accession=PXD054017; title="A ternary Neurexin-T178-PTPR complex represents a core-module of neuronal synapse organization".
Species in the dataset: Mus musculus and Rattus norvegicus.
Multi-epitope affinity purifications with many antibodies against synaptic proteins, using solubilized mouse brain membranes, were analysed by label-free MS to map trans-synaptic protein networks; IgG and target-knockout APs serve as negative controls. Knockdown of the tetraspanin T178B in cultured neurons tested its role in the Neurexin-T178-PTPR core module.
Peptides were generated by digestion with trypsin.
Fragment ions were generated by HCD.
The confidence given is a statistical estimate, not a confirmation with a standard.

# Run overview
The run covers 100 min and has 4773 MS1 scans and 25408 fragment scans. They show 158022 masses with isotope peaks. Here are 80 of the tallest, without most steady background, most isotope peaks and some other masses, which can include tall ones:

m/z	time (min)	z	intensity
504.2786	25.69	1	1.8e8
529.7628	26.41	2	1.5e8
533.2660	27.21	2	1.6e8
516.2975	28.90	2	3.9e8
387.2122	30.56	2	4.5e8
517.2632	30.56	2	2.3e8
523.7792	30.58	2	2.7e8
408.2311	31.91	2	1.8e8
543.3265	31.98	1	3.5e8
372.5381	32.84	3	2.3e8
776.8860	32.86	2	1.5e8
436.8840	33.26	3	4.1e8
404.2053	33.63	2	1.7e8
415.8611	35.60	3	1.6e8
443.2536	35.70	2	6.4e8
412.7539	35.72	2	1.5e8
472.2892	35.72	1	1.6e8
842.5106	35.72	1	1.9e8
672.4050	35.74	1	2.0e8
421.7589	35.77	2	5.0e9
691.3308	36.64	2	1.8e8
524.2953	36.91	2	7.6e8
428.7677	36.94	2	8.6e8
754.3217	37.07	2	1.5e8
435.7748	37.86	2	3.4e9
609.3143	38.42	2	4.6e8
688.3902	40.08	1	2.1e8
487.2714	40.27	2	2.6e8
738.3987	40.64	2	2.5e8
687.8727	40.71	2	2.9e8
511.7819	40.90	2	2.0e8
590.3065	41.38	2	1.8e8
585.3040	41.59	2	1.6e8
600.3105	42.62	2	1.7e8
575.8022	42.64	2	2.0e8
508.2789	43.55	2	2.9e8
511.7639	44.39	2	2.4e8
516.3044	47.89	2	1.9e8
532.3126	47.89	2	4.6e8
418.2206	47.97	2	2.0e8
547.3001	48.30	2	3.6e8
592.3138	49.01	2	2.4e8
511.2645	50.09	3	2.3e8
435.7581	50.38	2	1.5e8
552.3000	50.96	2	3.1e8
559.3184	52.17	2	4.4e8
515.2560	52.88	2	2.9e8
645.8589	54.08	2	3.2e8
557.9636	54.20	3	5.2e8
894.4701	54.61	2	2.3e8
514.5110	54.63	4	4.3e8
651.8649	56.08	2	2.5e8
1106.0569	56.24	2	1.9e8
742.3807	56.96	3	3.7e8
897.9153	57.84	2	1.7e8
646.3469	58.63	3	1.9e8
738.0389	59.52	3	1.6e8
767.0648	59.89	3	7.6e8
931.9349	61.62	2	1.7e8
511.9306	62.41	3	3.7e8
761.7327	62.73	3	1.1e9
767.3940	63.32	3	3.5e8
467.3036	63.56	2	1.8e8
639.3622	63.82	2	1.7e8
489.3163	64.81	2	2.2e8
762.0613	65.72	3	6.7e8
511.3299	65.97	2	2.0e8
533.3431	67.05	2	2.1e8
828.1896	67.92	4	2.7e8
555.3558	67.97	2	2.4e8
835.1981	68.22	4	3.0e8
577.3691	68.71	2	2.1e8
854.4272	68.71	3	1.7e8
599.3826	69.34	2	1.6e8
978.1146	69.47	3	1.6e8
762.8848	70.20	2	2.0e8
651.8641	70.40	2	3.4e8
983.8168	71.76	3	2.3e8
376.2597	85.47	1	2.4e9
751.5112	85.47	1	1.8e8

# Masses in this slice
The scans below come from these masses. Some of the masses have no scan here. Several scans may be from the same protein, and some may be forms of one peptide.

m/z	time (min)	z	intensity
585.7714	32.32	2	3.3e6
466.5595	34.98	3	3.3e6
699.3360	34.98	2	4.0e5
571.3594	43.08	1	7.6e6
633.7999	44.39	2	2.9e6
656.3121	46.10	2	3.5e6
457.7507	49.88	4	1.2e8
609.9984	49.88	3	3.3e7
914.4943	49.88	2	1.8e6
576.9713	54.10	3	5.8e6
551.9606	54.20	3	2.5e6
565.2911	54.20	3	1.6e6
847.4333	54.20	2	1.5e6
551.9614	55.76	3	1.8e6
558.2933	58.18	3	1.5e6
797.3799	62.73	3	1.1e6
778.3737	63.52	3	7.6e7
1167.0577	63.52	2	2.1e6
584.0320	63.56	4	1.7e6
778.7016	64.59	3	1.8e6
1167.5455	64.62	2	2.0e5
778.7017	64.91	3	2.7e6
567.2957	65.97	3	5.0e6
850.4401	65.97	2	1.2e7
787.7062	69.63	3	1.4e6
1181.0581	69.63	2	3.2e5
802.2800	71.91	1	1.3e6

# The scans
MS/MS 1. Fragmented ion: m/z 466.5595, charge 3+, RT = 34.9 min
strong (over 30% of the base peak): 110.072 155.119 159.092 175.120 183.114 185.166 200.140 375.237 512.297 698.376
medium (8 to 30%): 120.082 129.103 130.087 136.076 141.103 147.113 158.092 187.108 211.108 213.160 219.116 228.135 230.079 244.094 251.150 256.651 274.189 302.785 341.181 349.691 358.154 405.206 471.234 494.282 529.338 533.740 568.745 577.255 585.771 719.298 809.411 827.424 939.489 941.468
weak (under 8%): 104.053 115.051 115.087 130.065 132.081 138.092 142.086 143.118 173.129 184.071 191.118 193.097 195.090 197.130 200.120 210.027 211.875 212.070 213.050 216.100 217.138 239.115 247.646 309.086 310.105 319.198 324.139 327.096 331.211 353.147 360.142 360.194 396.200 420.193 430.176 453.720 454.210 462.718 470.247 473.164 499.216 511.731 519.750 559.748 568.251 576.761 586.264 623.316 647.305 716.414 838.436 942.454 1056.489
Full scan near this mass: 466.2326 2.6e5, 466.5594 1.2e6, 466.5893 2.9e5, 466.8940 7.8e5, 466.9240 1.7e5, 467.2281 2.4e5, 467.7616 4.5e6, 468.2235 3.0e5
Marked peaks:
  110.072 H immonium
  158.092 y1-NH3+
  159.092 W immonium
  175.120 y1+
  200.140 a2+
  211.108 b2-NH3+
  216.100 internal NE-CO
  228.135 b2+
  230.079 internal ND
  239.115 internal HT
  244.094 internal NE
  247.646 y4-H2O++
  256.651 y4++
  274.189 y2+
  341.181 y5-NH3++
  349.691 y5++
  375.237 y3+
  405.206 y6-H2O++
  430.176 internal NEW
  462.718 y7-NH3++
  471.234 y7++
  473.164 internal NDNE
  494.282 y4-H2O+
  512.297 y4+
  576.761 y9-H2O++
  577.255 y9-NH3++
  585.771 y9++
  698.376 y5+
  809.411 y6-H2O+
  827.424 y6+
  941.468 y7+
  1056.489 y8+
First choice: NLNDNEWHTVR
Reliability: secure, 99%

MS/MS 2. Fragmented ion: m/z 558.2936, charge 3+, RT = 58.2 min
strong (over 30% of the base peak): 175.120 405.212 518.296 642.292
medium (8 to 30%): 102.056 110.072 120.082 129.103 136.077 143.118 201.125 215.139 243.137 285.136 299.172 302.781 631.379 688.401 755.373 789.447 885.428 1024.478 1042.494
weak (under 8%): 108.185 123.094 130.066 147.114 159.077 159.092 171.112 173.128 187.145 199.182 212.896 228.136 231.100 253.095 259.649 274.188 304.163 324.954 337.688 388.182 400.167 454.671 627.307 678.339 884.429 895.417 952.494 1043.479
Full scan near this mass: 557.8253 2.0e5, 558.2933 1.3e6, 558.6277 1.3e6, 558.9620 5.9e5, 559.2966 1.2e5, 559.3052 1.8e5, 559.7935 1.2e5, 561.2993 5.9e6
Marked peaks:
  102.056 E immonium
  110.072 H immonium
  120.082 F immonium
  143.118 internal GI-CO
  159.077 internal TG
  171.112 internal GI
  175.120 y1+
  215.139 a2+
  231.100 internal ET
  243.137 b2+
  253.095 internal HN(+0.98)
  259.649 y4++
  285.136 internal FH
  304.163 y2+
  388.182 y3-NH3+
  405.212 y3+
  518.296 y4+
  631.379 y5+
  642.292 b5+
  688.401 y6+
  755.373 b6+
  789.447 y7+
  884.429 b7+
  1024.478 b9-H2O+
  1042.494 b9+
First choice: LEFHN(+0.98)IETGIITER
Reliability: probable, 95%

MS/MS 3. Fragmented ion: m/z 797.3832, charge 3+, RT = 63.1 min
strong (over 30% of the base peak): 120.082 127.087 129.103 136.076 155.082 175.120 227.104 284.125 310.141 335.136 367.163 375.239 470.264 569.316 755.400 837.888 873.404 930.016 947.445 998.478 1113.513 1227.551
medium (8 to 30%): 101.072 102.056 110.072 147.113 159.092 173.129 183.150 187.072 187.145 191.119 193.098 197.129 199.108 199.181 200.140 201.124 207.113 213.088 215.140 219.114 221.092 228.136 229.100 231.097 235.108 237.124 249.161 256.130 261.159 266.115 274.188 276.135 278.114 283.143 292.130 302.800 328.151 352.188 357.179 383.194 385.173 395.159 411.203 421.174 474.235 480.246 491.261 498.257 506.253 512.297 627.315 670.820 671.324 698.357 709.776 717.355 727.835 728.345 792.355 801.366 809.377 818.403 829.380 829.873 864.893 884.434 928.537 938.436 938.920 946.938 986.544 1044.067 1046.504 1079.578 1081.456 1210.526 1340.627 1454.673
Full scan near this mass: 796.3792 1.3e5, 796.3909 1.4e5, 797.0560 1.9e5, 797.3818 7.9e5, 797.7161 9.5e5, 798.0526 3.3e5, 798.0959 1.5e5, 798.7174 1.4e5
Compared with scan 1, the neutral mass is about 992.47 Da heavier. Shared peaks include that scan's y1+, y2+ and y3+.
Marked peaks:
  102.056 E immonium
  110.072 H immonium
  120.082 F immonium
  127.087 a2+
  136.076 Y immonium
  155.082 b2+
  159.092 W immonium
  173.129 internal TV-CO
  175.120 y1+
  187.145 internal TL-CO
  191.119 internal FA-CO
  193.098 internal GY-CO
  197.129 internal TL-H2O
  199.108 internal PE-CO
  200.140 internal NL-CO
  201.124 internal TV
  213.088 internal ET-H2O
  215.140 internal TL
  219.114 internal FA
  221.092 internal GY
  227.104 internal PE
  228.136 internal NL
  231.097 internal ET
  256.130 a3+
  261.159 internal LF
  266.115 b3-H2O+
  274.188 y2+
  276.135 internal FAG
  278.114 internal YN
  284.125 b3+
  292.130 internal AGY
  310.141 internal PET-H2O
  328.151 internal PET
  335.136 internal GYN
  357.179 a4+
  367.163 b4-H2O+
  375.239 y3+
  385.173 b4+
  470.264 a5+
  480.246 b5-H2O+
  498.257 b5+
  569.316 y4+
  627.315 b6-H2O+
  670.820 y10++
  671.324 y10++ isotope
  698.357 b7-H2O+
  727.835 y11++
  755.400 y5+
  809.377 y12++
  829.380 y13-NH3++
  837.888 y13++
  864.893 y14-NH3++
  873.404 y14++
  884.434 y6+
  938.436 y15-NH3++
  946.938 y15++
  947.445 y15++ isotope
  998.478 y7+
  1113.513 y8+
  1210.526 y9-NH3+
  1227.551 y9+
  1340.627 y10+
  1454.673 y11+
First choice: GPETLFAGYNLNDNEWH(+57.02)TVR
Reliability: favoured, 75%

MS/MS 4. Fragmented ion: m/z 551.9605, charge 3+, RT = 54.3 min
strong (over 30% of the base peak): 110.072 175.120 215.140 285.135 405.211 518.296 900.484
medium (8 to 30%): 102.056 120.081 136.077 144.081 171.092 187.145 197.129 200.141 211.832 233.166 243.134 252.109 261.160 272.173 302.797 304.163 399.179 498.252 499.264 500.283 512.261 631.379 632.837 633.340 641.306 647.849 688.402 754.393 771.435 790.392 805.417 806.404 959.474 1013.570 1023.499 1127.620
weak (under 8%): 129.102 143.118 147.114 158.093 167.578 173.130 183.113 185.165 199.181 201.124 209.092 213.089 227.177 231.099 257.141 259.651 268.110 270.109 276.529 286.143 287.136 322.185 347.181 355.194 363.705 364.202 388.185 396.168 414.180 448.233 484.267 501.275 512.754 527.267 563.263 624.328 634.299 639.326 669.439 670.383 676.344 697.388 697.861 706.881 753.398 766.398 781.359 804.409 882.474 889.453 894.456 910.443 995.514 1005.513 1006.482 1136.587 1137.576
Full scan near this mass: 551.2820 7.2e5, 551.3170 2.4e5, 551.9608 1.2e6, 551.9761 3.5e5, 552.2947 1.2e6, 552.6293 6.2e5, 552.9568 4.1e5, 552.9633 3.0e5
Relative to scan 2, this peptide measures about 19.00 Da lighter. Recurring here: that scan's b2+, y1+, y2+, y3+, y4+, y4++, y5+ and y6+. Moved by the same mass: scan 2's b9+ to 1023.499.
Marked peaks:
  102.056 E immonium
  110.072 H immonium
  120.081 F immonium
  158.093 y1-NH3+
  175.120 y1+
  199.181 internal II-CO
  213.089 internal ET(-18.01)
  215.140 a2+
  227.177 internal II
  231.099 internal TE
  243.134 b2+
  252.109 internal HN
  257.141 internal FH-CO
  259.651 y4++
  270.109 internal ET(-18.01)G
  285.135 internal FH
  287.136 y2-NH3+
  304.163 y2+
  388.185 y3-NH3+
  396.168 internal EFH-H2O
  399.179 internal FHN
  405.211 y3+
  414.180 internal EFH
  500.283 y4-H2O+
  501.275 y4-NH3+
  512.261 internal FHNI
  518.296 y4+
  527.267 b4+
  624.328 y11-NH3++
  631.379 y5+
  632.837 y11++
  633.340 y11++ isotope
  641.306 b5+
  670.383 y6-H2O+
  688.402 y6+
  697.861 y12-NH3++
  754.393 b6+
  771.435 y7+
  882.474 y8-H2O+
  900.484 y8+
  1006.482 b9-NH3+
  1013.570 y9+
  1023.499 b9+
  1127.620 y10+
  1136.587 b10+
First choice: LEFHNIET(-18.01)GIITER
Reliability: favoured, 75%
Lower-ranked matches: LEFHNIE(-18.01)TGIITER - outside chance, 15%
Localization is not certain.

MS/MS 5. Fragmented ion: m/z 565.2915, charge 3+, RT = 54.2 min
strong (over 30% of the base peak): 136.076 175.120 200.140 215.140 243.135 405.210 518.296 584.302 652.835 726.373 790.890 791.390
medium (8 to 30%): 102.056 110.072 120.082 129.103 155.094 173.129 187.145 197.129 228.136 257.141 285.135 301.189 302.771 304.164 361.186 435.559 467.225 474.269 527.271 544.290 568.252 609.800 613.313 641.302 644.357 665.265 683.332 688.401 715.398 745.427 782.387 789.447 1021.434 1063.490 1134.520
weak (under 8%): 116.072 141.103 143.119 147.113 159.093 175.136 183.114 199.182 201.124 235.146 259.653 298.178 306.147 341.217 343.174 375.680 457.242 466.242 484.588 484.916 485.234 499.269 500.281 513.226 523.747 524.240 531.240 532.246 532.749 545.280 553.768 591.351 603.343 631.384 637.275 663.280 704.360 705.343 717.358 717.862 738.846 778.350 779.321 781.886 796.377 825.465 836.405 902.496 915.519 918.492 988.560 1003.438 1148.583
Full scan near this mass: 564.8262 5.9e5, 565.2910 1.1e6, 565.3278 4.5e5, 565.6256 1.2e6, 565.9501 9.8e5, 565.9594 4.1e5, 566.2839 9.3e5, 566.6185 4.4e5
Against scan 2, this peptide measures about 20.99 Da heavier. Shared peaks include scan 2's y1+, y2+, y3+, y4+, y4++, y5+, y6+ and y7+. Moved by the same mass: scan 2's b9+ to 1063.490.
Marked peaks:
  102.056 E immonium
  110.072 H immonium
  120.082 F immonium
  175.120 y1+
  200.140 internal NI-CO
  215.140 a2+
  228.136 internal NI
  243.135 b2+
  257.141 internal FH-CO
  259.653 y4++
  285.135 internal FH
  304.164 y2+
  405.210 y3+
  435.559 y11+++
  499.269 a4+
  500.281 y4-H2O+
  518.296 y4+
  527.271 b4+
  532.246 b9++
  532.749 b9++ isotope
  584.302 y10++
  613.313 a5+
  631.384 y5+
  641.302 b5+
  652.835 y11++
  688.401 y6+
  717.358 y12-H2O++
  717.862 y12-NH3++
  726.373 y12++
  781.886 y13-H2O++
  782.387 y13-NH3++
  789.447 y7+
  790.890 y13++
  791.390 y13++ isotope
  1063.490 b9+
First choice: LEFHNIETGIITER, carrying a sodium ion in place of a proton (+21.982 Da) at an undetermined site
Reliability: probable, 90%

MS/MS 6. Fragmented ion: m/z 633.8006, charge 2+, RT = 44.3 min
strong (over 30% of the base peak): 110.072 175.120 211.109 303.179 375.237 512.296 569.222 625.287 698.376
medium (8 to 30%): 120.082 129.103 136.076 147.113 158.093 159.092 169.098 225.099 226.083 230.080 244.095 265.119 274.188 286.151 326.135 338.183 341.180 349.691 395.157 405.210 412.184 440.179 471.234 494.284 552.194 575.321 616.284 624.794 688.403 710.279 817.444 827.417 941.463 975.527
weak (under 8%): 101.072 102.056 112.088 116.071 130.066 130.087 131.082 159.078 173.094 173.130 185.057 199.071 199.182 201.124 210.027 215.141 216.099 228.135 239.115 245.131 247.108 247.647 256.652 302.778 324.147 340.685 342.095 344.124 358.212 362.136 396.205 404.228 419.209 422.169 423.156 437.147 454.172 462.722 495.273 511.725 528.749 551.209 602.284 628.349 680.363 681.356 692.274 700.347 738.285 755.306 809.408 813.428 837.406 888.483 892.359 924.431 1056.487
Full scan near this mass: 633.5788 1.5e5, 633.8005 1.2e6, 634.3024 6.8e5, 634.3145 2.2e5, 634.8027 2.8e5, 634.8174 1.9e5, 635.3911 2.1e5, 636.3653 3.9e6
Relative to scan 1, this peptide measures about 131.07 Da lighter. Recurring here: scan 1's y3+, y4+, y5+, y5++, y6+, y7+, y7++ and y8+.
Marked peaks:
  102.056 E immonium
  110.072 H immonium
  112.088 R-NH3 immonium
  158.093 y1-NH3+
  159.092 W immonium
  173.130 internal TV-CO
  175.120 y1+
  201.124 internal TV
  211.109 b2+
  216.099 internal NE-CO
  226.083 internal NE-H2O
  230.080 internal DN
  239.115 internal HT
  244.095 internal NE
  274.188 y2+
  324.147 internal WH
  326.135 b3+
  338.183 internal HTV
  340.685 y5-H2O++
  341.180 y5-NH3++
  349.691 y5++
  358.212 y3-NH3+
  375.237 y3+
  405.210 y6-H2O++
  412.184 a4+
  422.169 b4-H2O+
  423.156 b4-NH3+
  440.179 b4+
  462.722 y7-NH3++
  471.234 y7++
  494.284 y4-H2O+
  495.273 y4-NH3+
  512.296 y4+
  528.749 y8++
  551.209 b5-H2O+
  552.194 b5-NH3+
  569.222 b5+
  624.794 p-H2O++
  625.287 p-NH3++
  680.363 y5-H2O+
  681.356 y5-NH3+
  698.376 y5+
  755.306 b6+
  809.408 y6-H2O+
  827.417 y6+
  892.359 b7+
  924.431 y7-NH3+
  941.463 y7+
  1056.487 y8+
First choice: LN(-17.03)DNEWHTVR
Reliability: favoured, 75%

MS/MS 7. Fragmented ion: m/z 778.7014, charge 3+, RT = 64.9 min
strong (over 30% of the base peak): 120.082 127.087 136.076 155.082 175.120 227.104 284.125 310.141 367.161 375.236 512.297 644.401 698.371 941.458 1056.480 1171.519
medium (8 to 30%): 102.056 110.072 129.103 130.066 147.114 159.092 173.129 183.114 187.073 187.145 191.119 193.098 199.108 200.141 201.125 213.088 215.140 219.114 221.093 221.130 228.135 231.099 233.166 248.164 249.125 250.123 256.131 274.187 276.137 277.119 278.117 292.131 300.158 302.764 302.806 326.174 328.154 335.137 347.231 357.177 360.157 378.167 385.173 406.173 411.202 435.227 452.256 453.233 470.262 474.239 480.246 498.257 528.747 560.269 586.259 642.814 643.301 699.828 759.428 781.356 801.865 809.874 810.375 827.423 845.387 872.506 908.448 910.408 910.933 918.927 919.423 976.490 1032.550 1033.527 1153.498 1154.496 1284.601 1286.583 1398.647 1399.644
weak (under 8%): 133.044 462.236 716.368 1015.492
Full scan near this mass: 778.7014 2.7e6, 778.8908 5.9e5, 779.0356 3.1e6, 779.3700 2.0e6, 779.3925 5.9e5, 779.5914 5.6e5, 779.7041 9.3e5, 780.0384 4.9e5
Compared with scan 1, this peptide measures about 936.43 Da heavier. The peaks in common include that scan's y1+, y2+, y3+, y4+, y5+, y6+, y7+ and y8+.
Marked peaks:
  102.056 E immonium
  110.072 H immonium
  120.082 F immonium
  127.087 a2+
  136.076 Y immonium
  155.082 b2+
  159.092 W immonium
  173.129 internal TV-CO
  175.120 y1+
  183.114 internal TV-H2O
  187.145 internal TL-CO
  191.119 internal FA-CO
  193.098 internal GY-CO
  199.108 internal PE-CO
  200.141 internal NL-CO
  201.125 internal TV
  213.088 internal ET-H2O
  215.140 internal TL
  219.114 internal FA
  221.093 internal GY
  227.104 internal PE
  228.135 internal NL
  231.099 internal ET
  256.131 a3+
  274.187 y2+
  276.137 internal FAG
  278.117 internal YN
  284.125 b3+
  292.131 internal AGY
  310.141 internal PET-H2O
  328.154 internal PET
  335.137 internal GYN
  357.177 a4+
  367.161 b4-H2O+
  375.236 y3+
  385.173 b4+
  406.173 internal AGYN
  462.236 y7-H2O++
  470.262 a5+
  480.246 b5-H2O+
  498.257 b5+
  512.297 y4+
  528.747 y8++
  586.259 y9++
  642.814 y10++
  698.371 y5+
  699.828 y11++
  716.368 b7+
  781.356 y12++
  809.874 y13++
  827.423 y6+
  845.387 y14++
  910.408 y15-NH3++
  918.927 y15++
  919.423 y15++ isotope
  941.458 y7+
  1056.480 y8+
  1153.498 y9-H2O+
  1154.496 y9-NH3+
  1171.519 y9+
  1284.601 y10+
  1398.647 y11+
  1399.644 y11+ isotope
First choice: GPETLFAGYNLN(+0.98)DNEWHTVR
Reliability: secure, 99%

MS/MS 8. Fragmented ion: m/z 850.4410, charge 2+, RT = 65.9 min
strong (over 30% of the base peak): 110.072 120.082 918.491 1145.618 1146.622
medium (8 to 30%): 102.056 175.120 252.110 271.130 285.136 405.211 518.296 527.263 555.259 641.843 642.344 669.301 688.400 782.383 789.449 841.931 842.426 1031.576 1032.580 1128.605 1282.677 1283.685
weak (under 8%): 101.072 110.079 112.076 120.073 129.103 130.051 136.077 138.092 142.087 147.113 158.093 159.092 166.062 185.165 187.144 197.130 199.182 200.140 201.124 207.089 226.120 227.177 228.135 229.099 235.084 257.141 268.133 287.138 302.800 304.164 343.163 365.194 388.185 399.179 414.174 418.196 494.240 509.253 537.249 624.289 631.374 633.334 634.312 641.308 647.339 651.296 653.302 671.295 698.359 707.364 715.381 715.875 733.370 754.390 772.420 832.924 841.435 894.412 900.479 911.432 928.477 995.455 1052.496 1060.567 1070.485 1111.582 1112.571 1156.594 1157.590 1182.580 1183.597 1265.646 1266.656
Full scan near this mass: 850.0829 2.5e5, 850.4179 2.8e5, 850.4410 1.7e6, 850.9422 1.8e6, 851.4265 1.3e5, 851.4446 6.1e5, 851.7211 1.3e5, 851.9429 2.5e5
Relative to scan 5, the neutral mass is about 6.01 Da heavier. The peaks in common include scan 5's y1+, y2+, y3+, y4+, y5+, y6+ and y7+.
Marked peaks:
  102.056 E immonium
  110.072 H immonium
  120.082 F immonium
  142.087 b1+
  158.093 y1-NH3+
  175.120 y1+
  199.182 internal II-CO
  200.140 internal NI-CO
  227.177 internal II
  228.135 internal NI
  252.110 internal HN
  257.141 internal FH-CO
  271.130 b2+
  285.136 internal FH
  287.138 y2-NH3+
  304.164 y2+
  365.194 internal HNI
  388.185 y3-NH3+
  399.179 internal FHN
  405.211 y3+
  418.196 b3+
  494.240 internal HNIE
  518.296 y4+
  527.263 a4+
  537.249 b4-H2O+
  555.259 b4+
  631.374 y5+
  633.334 y11-NH3++
  641.308 a5+
  641.843 y11++
  651.296 b5-H2O+
  669.301 b5+
  688.400 y6+
  715.381 y12++
  754.390 a6+
  772.420 y7-NH3+
  782.383 b6+
  789.449 y7+
  841.435 p-H2O++
  841.931 p-NH3++
  842.426 p-NH3++ isotope
  894.412 b7-NH3+
  900.479 y8-H2O+
  911.432 b7+
  918.491 y8+
  995.455 b8-NH3+
  1031.576 y9+
  1032.580 y9+ isotope
  1128.605 y10-NH3+
  1145.618 y10+
  1146.622 y10+ isotope
  1182.580 b10+
  1265.646 y11-NH3+
  1266.656 y11-NH3+ isotope
  1282.677 y11+
  1283.685 y11+ isotope
First choice: (+27.99)-LEFHNIETGIITER
Reliability: probable, 90%

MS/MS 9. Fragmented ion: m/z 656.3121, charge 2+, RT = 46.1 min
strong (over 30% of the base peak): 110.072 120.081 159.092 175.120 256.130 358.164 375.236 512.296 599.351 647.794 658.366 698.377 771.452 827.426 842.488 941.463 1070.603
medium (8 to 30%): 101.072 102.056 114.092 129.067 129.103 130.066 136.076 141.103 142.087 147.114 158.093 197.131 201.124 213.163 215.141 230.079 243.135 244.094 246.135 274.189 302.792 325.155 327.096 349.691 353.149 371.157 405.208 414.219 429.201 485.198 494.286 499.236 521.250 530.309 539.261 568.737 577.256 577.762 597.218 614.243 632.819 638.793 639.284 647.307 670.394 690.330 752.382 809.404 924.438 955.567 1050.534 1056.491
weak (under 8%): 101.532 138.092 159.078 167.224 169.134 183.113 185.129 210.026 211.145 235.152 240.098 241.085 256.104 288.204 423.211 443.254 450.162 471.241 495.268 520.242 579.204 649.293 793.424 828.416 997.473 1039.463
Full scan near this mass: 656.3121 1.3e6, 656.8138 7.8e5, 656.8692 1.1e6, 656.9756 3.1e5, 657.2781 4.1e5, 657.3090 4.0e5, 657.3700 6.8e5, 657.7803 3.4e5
Against scan 1, the neutral mass is about 86.05 Da lighter. Shared peaks include scan 1's y2+, y3+, y4+, y5+, y5++, y6+, y7+ and y8+. Shifted by that mass: that scan's b2+ to 142.087 (b1+ here).
Marked peaks:
  102.056 E immonium
  110.072 H immonium
  114.092 a1+
  142.087 b1+
  158.093 y1-NH3+
  159.092 W immonium
  175.120 y1+
  183.113 internal TV-H2O
  201.124 internal TV
  230.079 internal ND
  244.094 internal NE
  256.130 b2+
  274.189 y2+
  349.691 y5++
  353.149 b3-H2O+
  371.157 b3+
  375.236 y3+
  405.208 y6-H2O++
  485.198 b4+
  494.286 y4-H2O+
  495.268 y4-NH3+
  512.296 y4+
  577.256 y9-NH3++
  577.762 y9-NH3++ isotope
  597.218 b5-NH3+
  614.243 b5+
  647.307 p-H2O++
  647.794 p-NH3++
  698.377 y5+
  809.404 y6-H2O+
  827.426 y6+
  924.438 y7-NH3+
  941.463 y7+
  1039.463 y8-NH3+
  1056.491 y8+
First choice: (+27.99)-LNDNEWHTVR
Reliability: probable, 90%

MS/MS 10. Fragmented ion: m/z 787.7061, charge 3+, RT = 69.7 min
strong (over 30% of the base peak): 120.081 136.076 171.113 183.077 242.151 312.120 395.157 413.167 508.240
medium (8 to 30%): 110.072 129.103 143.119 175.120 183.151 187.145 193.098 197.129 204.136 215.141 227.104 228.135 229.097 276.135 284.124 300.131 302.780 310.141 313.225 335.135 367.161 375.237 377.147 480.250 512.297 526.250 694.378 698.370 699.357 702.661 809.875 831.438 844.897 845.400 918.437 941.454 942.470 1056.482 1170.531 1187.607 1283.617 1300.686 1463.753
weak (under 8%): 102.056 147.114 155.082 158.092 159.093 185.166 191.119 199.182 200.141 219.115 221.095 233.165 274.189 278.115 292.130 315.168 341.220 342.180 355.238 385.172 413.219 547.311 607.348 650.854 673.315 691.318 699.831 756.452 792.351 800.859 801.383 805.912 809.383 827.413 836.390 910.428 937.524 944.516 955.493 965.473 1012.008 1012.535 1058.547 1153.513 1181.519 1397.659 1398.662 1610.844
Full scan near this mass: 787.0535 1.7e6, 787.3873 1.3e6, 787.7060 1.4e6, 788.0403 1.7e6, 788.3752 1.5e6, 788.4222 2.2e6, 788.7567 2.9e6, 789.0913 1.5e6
Compared with scan 9, the neutral mass is about 1049.49 Da heavier. Shared peaks include scan 9's y1+, y2+, y3+, y4+, y5+, y6+, y7+ and y8+.
Marked peaks:
  102.056 E immonium
  110.072 H immonium
  120.081 F immonium
  136.076 Y immonium
  155.082 a2+
  158.092 y1-NH3+
  159.093 W immonium
  175.120 y1+
  183.077 b2+
  187.145 internal TL-CO
  191.119 internal FA-CO
  193.098 internal GY-CO
  197.129 internal TL-H2O
  200.141 internal NL-CO
  215.141 internal TL
  219.115 internal FA
  221.095 internal GY
  227.104 internal PE
  228.135 internal NL
  274.189 y2+
  276.135 internal FAG
  278.115 internal YN
  284.124 a3+
  292.130 internal AGY
  312.120 b3+
  335.135 internal GYN
  342.180 internal NLN
  375.237 y3+
  385.172 a4+
  395.157 b4-H2O+
  413.167 b4+
  508.240 b5-H2O+
  512.297 y4+
  526.250 b5+
  673.315 b6+
  698.370 y5+
  800.859 y13-NH3++
  801.383 b8+
  809.383 y13++
  827.413 y6+
  836.390 y14-NH3++
  844.897 y14++
  845.400 y14++ isotope
  918.437 y15++
  941.454 y7+
  1056.482 y8+
  1153.513 y9-NH3+
  1170.531 y9+
  1283.617 y10+
  1397.659 y11+
  1398.662 y11+ isotope
First choice: (+27.99)-GPETLFAGYNLNDNEWHTVR
Reliability: probable, 90%

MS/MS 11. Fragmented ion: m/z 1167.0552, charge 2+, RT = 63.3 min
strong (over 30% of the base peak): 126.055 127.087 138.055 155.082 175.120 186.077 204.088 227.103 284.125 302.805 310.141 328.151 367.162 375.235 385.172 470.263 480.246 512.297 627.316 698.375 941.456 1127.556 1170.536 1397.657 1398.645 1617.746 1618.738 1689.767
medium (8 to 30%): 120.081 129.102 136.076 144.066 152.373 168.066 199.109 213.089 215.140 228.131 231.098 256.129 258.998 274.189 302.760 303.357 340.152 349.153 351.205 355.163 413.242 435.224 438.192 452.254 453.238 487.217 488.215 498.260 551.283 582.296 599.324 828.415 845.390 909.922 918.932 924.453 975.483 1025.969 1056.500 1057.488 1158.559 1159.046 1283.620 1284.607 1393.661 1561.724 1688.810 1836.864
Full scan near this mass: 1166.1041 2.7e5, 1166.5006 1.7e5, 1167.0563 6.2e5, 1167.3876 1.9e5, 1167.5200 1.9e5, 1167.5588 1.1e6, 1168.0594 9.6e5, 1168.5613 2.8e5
Relative to scan 7, the neutral mass is about 0.99 Da lighter. Shared peaks include that scan's b5+, y1+, y2+, y3+, y4+, y5+, y7+ and y8+. Moved by the same mass: scan 7's y9+ to 1170.536, y10+ to 1283.620, y11+ to 1397.657.
Marked peaks:
  120.081 F immonium
  127.087 a2+
  136.076 Y immonium
  155.082 b2+
  175.120 y1+
  199.109 internal PE-CO
  213.089 internal ET-H2O
  215.140 internal TL
  227.103 internal PE
  231.098 internal ET
  256.129 a3+
  274.189 y2+
  284.125 b3+
  310.141 internal PET-H2O
  328.151 internal PET
  367.162 b4-H2O+
  375.235 y3+
  385.172 b4+
  470.263 a5+
  480.246 b5-H2O+
  498.260 b5+
  512.297 y4+
  627.316 b6-H2O+
  698.375 y5+
  909.922 y15-NH3++
  941.456 y7+
  1056.500 y8+
  1158.559 p-NH3++
  1170.536 y9+
  1283.620 y10+
  1397.657 y11+
  1617.746 y13+
First choice: GPETLFAGYNLNDNEWHTVR
Reliability: secure, 99%

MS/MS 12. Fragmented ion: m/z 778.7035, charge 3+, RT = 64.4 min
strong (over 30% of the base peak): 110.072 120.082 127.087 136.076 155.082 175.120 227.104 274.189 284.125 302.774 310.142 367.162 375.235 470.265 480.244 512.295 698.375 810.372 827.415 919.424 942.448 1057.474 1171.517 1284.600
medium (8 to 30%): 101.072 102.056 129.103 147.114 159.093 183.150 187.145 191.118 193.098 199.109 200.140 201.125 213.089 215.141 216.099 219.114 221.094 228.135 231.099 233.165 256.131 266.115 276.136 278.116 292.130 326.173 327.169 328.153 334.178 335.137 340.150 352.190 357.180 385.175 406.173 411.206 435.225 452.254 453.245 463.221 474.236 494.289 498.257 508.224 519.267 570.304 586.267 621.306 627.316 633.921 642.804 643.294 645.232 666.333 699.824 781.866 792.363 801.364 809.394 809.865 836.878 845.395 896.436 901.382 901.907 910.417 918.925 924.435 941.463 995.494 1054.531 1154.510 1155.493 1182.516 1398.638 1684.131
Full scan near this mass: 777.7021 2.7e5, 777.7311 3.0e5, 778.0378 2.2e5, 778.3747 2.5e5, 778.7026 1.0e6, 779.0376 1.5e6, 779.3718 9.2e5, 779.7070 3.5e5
The same precursor as scan 7. A modification may sit on another residue here, which would move the fragments between the two sites. Recurring here: that scan's y9++, y10+, y10++, y11+, y11++, y13++, y14++ and y15++.
Marked peaks:
  102.056 E immonium
  110.072 H immonium
  120.082 F immonium
  127.087 a2+
  136.076 Y immonium
  155.082 b2+
  159.093 W immonium
  175.120 y1+
  187.145 internal TL-CO
  191.118 internal FA-CO
  193.098 internal GY-CO
  199.109 internal PE-CO
  200.140 internal NL-CO
  201.125 internal TV
  213.089 internal ET-H2O
  215.141 internal TL
  219.114 internal FA
  221.094 internal GY
  227.104 internal PE
  228.135 internal NL
  231.099 internal ET
  256.131 a3+
  266.115 b3-H2O+
  274.189 y2+
  276.136 internal FAG
  278.116 internal YN
  284.125 b3+
  292.130 internal AGY
  310.142 internal PET-H2O
  328.153 internal PET
  335.137 internal GYN
  357.180 a4+
  367.162 b4-H2O+
  375.235 y3+
  385.175 b4+
  406.173 internal AGYN
  470.265 a5+
  480.244 b5-H2O+
  494.289 y4-H2O+
  498.257 b5+
  512.295 y4+
  586.267 y9++
  627.316 b6-H2O+
  642.804 y10++
  698.375 y5+
  699.824 y11++
  801.364 y13-NH3++
  809.865 y13++
  827.415 y6+
  836.878 y14-NH3++
  845.395 y14++
  910.417 y15-NH3++
  918.925 y15++
  919.424 y15++ isotope
  924.435 y7-H2O+
  942.448 y7+
  1057.474 y8+
  1171.517 y9+
  1284.600 y10+
  1398.638 y11+
First choice: GPETLFAGYNLNDN(+0.98)EWHTVR
Reliability: probable, 95%

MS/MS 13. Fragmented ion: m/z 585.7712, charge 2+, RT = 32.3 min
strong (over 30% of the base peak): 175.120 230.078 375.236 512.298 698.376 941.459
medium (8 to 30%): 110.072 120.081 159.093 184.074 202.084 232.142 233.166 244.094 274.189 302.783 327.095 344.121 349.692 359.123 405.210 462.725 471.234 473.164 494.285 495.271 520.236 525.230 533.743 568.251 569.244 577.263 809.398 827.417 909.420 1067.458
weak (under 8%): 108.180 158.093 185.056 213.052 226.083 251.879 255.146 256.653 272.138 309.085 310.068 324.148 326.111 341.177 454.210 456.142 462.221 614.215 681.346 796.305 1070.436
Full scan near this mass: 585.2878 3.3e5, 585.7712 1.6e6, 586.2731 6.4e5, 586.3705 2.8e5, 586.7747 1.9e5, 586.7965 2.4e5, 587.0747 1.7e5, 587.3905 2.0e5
Relative to scan 1, this peptide measures about 227.13 Da lighter. The peaks in common include scan 1's y3+, y4+, y4++, y5+, y5++, y6+, y7+ and y7++.
Marked peaks:
  110.072 H immonium
  158.093 y1-NH3+
  159.093 W immonium
  175.120 y1+
  202.084 a2+
  213.052 b2-NH3+
  226.083 internal NE-H2O
  230.078 b2+
  244.094 internal NE
  256.653 y4++
  274.189 y2+
  324.148 internal WH
  326.111 b3-H2O+
  327.095 b3-NH3+
  341.177 y5-NH3++
  344.121 b3+
  349.692 y5++
  359.123 internal DNE
  375.236 y3+
  405.210 y6-H2O++
  456.142 b4-NH3+
  462.725 y7-NH3++
  471.234 y7++
  473.164 b4+
  494.285 y4-H2O+
  495.271 y4-NH3+
  512.298 y4+
  520.236 y8-NH3++
  577.263 p-NH3++
  681.346 y5-NH3+
  698.376 y5+
  796.305 b6+
  809.398 y6-H2O+
  827.417 y6+
  941.459 y7+
First choice: NDNEWHTVR
Reliability: secure, 99%

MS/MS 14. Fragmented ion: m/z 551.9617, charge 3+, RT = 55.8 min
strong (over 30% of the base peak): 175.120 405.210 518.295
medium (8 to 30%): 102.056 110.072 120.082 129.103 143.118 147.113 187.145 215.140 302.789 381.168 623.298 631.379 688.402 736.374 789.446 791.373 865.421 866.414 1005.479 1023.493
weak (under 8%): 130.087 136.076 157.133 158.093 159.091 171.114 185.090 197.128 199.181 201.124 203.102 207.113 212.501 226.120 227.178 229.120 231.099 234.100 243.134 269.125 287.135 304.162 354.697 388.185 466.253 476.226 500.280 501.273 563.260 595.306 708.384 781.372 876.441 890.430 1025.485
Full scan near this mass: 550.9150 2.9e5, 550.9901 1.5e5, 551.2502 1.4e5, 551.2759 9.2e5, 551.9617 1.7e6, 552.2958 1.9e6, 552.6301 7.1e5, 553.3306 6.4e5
Marked peaks:
  102.056 E immonium
  110.072 H immonium
  120.082 F immonium
  143.118 internal GI-CO
  158.093 y1-NH3+
  171.114 internal GI
  175.120 y1+
  187.145 internal IT-CO
  197.128 a2+
  199.181 internal II-CO
  203.102 internal ET-CO
  207.113 b2-H2O+
  215.140 internal IT
  227.178 internal II
  231.099 internal ET
  243.134 internal IE
  287.135 y2-NH3+
  304.162 y2+
  388.185 y3-NH3+
  405.210 y3+
  500.280 y4-H2O+
  501.273 y4-NH3+
  518.295 y4+
  623.298 b5+
  631.379 y5+
  688.402 y6+
  708.384 a6+
  736.374 b6+
  789.446 y7+
  865.421 b7+
  1005.479 b9-H2O+
  1023.493 b9+
First choice: LE(-18.01)FHNIETGIITER
Reliability: uncertain, 45%
Lower-ranked matches: LEFHNIE(-18.01)TGIITER - outside chance, 5%
Localization is not certain.

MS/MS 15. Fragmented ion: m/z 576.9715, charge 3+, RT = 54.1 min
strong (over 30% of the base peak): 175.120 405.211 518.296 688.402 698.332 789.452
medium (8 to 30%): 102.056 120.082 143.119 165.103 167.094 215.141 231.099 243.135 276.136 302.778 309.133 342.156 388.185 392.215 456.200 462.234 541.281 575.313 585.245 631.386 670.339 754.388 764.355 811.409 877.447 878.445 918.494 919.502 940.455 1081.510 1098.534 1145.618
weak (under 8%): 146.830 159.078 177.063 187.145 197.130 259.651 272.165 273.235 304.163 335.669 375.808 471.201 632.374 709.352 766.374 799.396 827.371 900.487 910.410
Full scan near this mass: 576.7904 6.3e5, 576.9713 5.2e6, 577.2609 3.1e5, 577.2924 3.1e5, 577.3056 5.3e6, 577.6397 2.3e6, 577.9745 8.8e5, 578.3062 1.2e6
Compared with scan 8, the neutral mass is about 29.03 Da heavier. Shared peaks include that scan's y2+, y3+, y4+, y5+, y6+, y7+, y8+ and y10+. Moved by the same mass: that scan's b5+ to 698.332, b6+ to 811.409, b7+ to 940.455.
Marked peaks:
  102.056 E immonium
  120.082 F immonium
  159.078 internal TG
  175.120 y1+
  215.141 a2+
  231.099 internal ET
  243.135 b2+
  259.651 y4++
  304.163 y2+
  309.133 internal H(+57.02)N
  342.156 internal FH(+57.02)
  388.185 y3-NH3+
  405.211 y3+
  456.200 internal FH(+57.02)N
  471.201 internal EFH(+57.02)
  518.296 y4+
  585.245 internal EFH(+57.02)N
  631.386 y5+
  688.402 y6+
  698.332 b5+
  789.452 y7+
  811.409 b6+
  900.487 y8-H2O+
  918.494 y8+
  919.502 y8+ isotope
  940.455 b7+
  1081.510 b9-NH3+
  1098.534 b9+
  1145.618 y10+
First choice: LEFH(+57.02)NIETGIITER
Reliability: favoured, 70%

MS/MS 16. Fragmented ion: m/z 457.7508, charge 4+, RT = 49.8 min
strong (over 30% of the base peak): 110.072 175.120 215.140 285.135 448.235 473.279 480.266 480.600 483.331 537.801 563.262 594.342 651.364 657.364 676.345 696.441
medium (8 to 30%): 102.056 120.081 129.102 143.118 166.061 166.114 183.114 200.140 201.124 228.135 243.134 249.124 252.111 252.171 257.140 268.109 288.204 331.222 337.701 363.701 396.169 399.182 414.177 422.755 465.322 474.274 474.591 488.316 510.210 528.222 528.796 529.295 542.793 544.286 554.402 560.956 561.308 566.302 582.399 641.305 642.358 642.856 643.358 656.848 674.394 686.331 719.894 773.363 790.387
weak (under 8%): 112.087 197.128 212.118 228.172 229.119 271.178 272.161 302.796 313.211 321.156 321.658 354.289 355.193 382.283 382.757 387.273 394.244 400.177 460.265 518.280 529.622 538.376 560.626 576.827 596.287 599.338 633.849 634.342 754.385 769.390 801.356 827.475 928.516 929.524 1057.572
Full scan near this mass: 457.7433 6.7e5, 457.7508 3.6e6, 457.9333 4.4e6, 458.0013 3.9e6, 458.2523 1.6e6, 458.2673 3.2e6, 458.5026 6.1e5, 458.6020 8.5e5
Relative to scan 5, this peptide measures about 134.12 Da heavier. Shared peaks include scan 5's b2+, b5+ and y1+. Shifted by that mass, divided by the ion's charge: that scan's y10++ to 651.364 (y11++ here), y11++ to 719.894 (y12++ here), y11+++ to 480.266 (y12+++ here).
Marked peaks:
  102.056 E immonium
  110.072 H immonium
  112.087 R-NH3 immonium
  120.081 F immonium
  166.114 y2++
  175.120 y1+
  200.140 internal NI-CO
  215.140 a2+
  228.135 internal NI
  243.134 b2+
  252.111 internal HN
  257.140 internal FH-CO
  272.161 internal TGI
  285.135 internal FH
  313.211 y2-H2O+
  321.156 b5++
  331.222 y2+
  337.701 y5++
  394.244 y6++
  396.169 internal EFH-H2O
  399.182 internal FHN
  414.177 internal EFH
  422.755 y7++
  460.265 y3+
  473.279 y8++
  480.266 y12+++
  480.600 y12+++ isotope
  528.222 internal EFHN
  528.796 y9-H2O++
  529.295 y13+++
  537.801 y9++
  544.286 y4-NH3+
  561.308 y4+
  594.342 y10++
  634.342 b11++
  641.305 b5+
  642.358 y11-H2O++
  642.856 y11-NH3++
  643.358 y11-NH3++ isotope
  651.364 y11++
  657.364 y5-NH3+
  674.394 y5+
  676.345 b12-NH3++
  719.894 y12++
  754.385 b6+
  827.475 y7-NH3+
  928.516 y8-NH3+
  1057.572 y9-NH3+
First choice: LEFHNIETGIITERR
Reliability: secure, 99%

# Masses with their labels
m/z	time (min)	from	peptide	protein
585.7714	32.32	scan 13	NDNEWHTVR	Nrxn1 (or a close relative)
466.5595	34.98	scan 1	NLNDNEWHTVR	Nrxn1
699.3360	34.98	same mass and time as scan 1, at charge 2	NLNDNEWHTVR	Nrxn1
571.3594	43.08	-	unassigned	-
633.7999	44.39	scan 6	LN(-17.03)DNEWHTVR (uncertain)	Nrxn1 (or a close relative), if the peptide is right
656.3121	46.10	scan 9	(+27.99)-LNDNEWHTVR	Nrxn1 (or a close relative)
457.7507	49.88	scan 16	LEFHNIETGIITERR	Nrxn1
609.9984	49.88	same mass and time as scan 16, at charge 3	LEFHNIETGIITERR	Nrxn1
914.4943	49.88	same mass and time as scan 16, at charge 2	LEFHNIETGIITERR	Nrxn1
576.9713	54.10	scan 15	LEFH(+57.02)NIETGIITER (uncertain)	Nrxn1, if the peptide is right
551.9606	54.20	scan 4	LEFHNIET(-18.01)GIITER (site uncertain)	Nrxn1
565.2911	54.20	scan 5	LEFHNIETGIITER, carrying a sodium ion in place of a proton (+21.982 Da) at an undetermined site	Nrxn1
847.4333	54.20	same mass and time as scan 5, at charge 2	LEFHNIETGIITER with a sodium ion in place of a proton (+21.982 Da) (unlocalised)	Nrxn1
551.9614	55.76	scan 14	LE(-18.01)FHNIETGIITER (only a guess)	Nrxn1, if the peptide is right
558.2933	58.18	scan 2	LEFHN(+0.98)IETGIITER	Nrxn1
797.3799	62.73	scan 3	GPETLFAGYNLNDNEWH(+57.02)TVR (uncertain)	Nrxn1, if the peptide is right
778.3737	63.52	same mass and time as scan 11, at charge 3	GPETLFAGYNLNDNEWHTVR	Nrxn1
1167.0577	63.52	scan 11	GPETLFAGYNLNDNEWHTVR	Nrxn1
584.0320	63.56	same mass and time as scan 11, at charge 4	GPETLFAGYNLNDNEWHTVR	Nrxn1
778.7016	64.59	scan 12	GPETLFAGYNLNDN(+0.98)EWHTVR	Nrxn1
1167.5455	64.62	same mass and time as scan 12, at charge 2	GPETLFAGYNLNDN(+0.98)EWHTVR	Nrxn1
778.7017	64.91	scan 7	GPETLFAGYNLN(+0.98)DNEWHTVR	Nrxn1
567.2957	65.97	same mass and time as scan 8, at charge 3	(+27.99)-LEFHNIETGIITER	Nrxn1
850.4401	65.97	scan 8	(+27.99)-LEFHNIETGIITER	Nrxn1
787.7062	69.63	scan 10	(+27.99)-GPETLFAGYNLNDNEWHTVR	Nrxn1
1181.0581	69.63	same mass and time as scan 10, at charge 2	(+27.99)-GPETLFAGYNLNDNEWHTVR	Nrxn1
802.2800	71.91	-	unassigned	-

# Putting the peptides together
- Scans 1, 2, 4, 5, 7, 8, 9, 10, 11, 12, 13 and 16: 6 peptides of Neurexin-1 (Nrxn1, Q63372, Rattus norvegicus). These scans cover residues 817-836 and 865-879 of its 1530 residues. 2 of the peptides could also come from a close relative. Scans 3, 6, 14 and 15 may belong here too.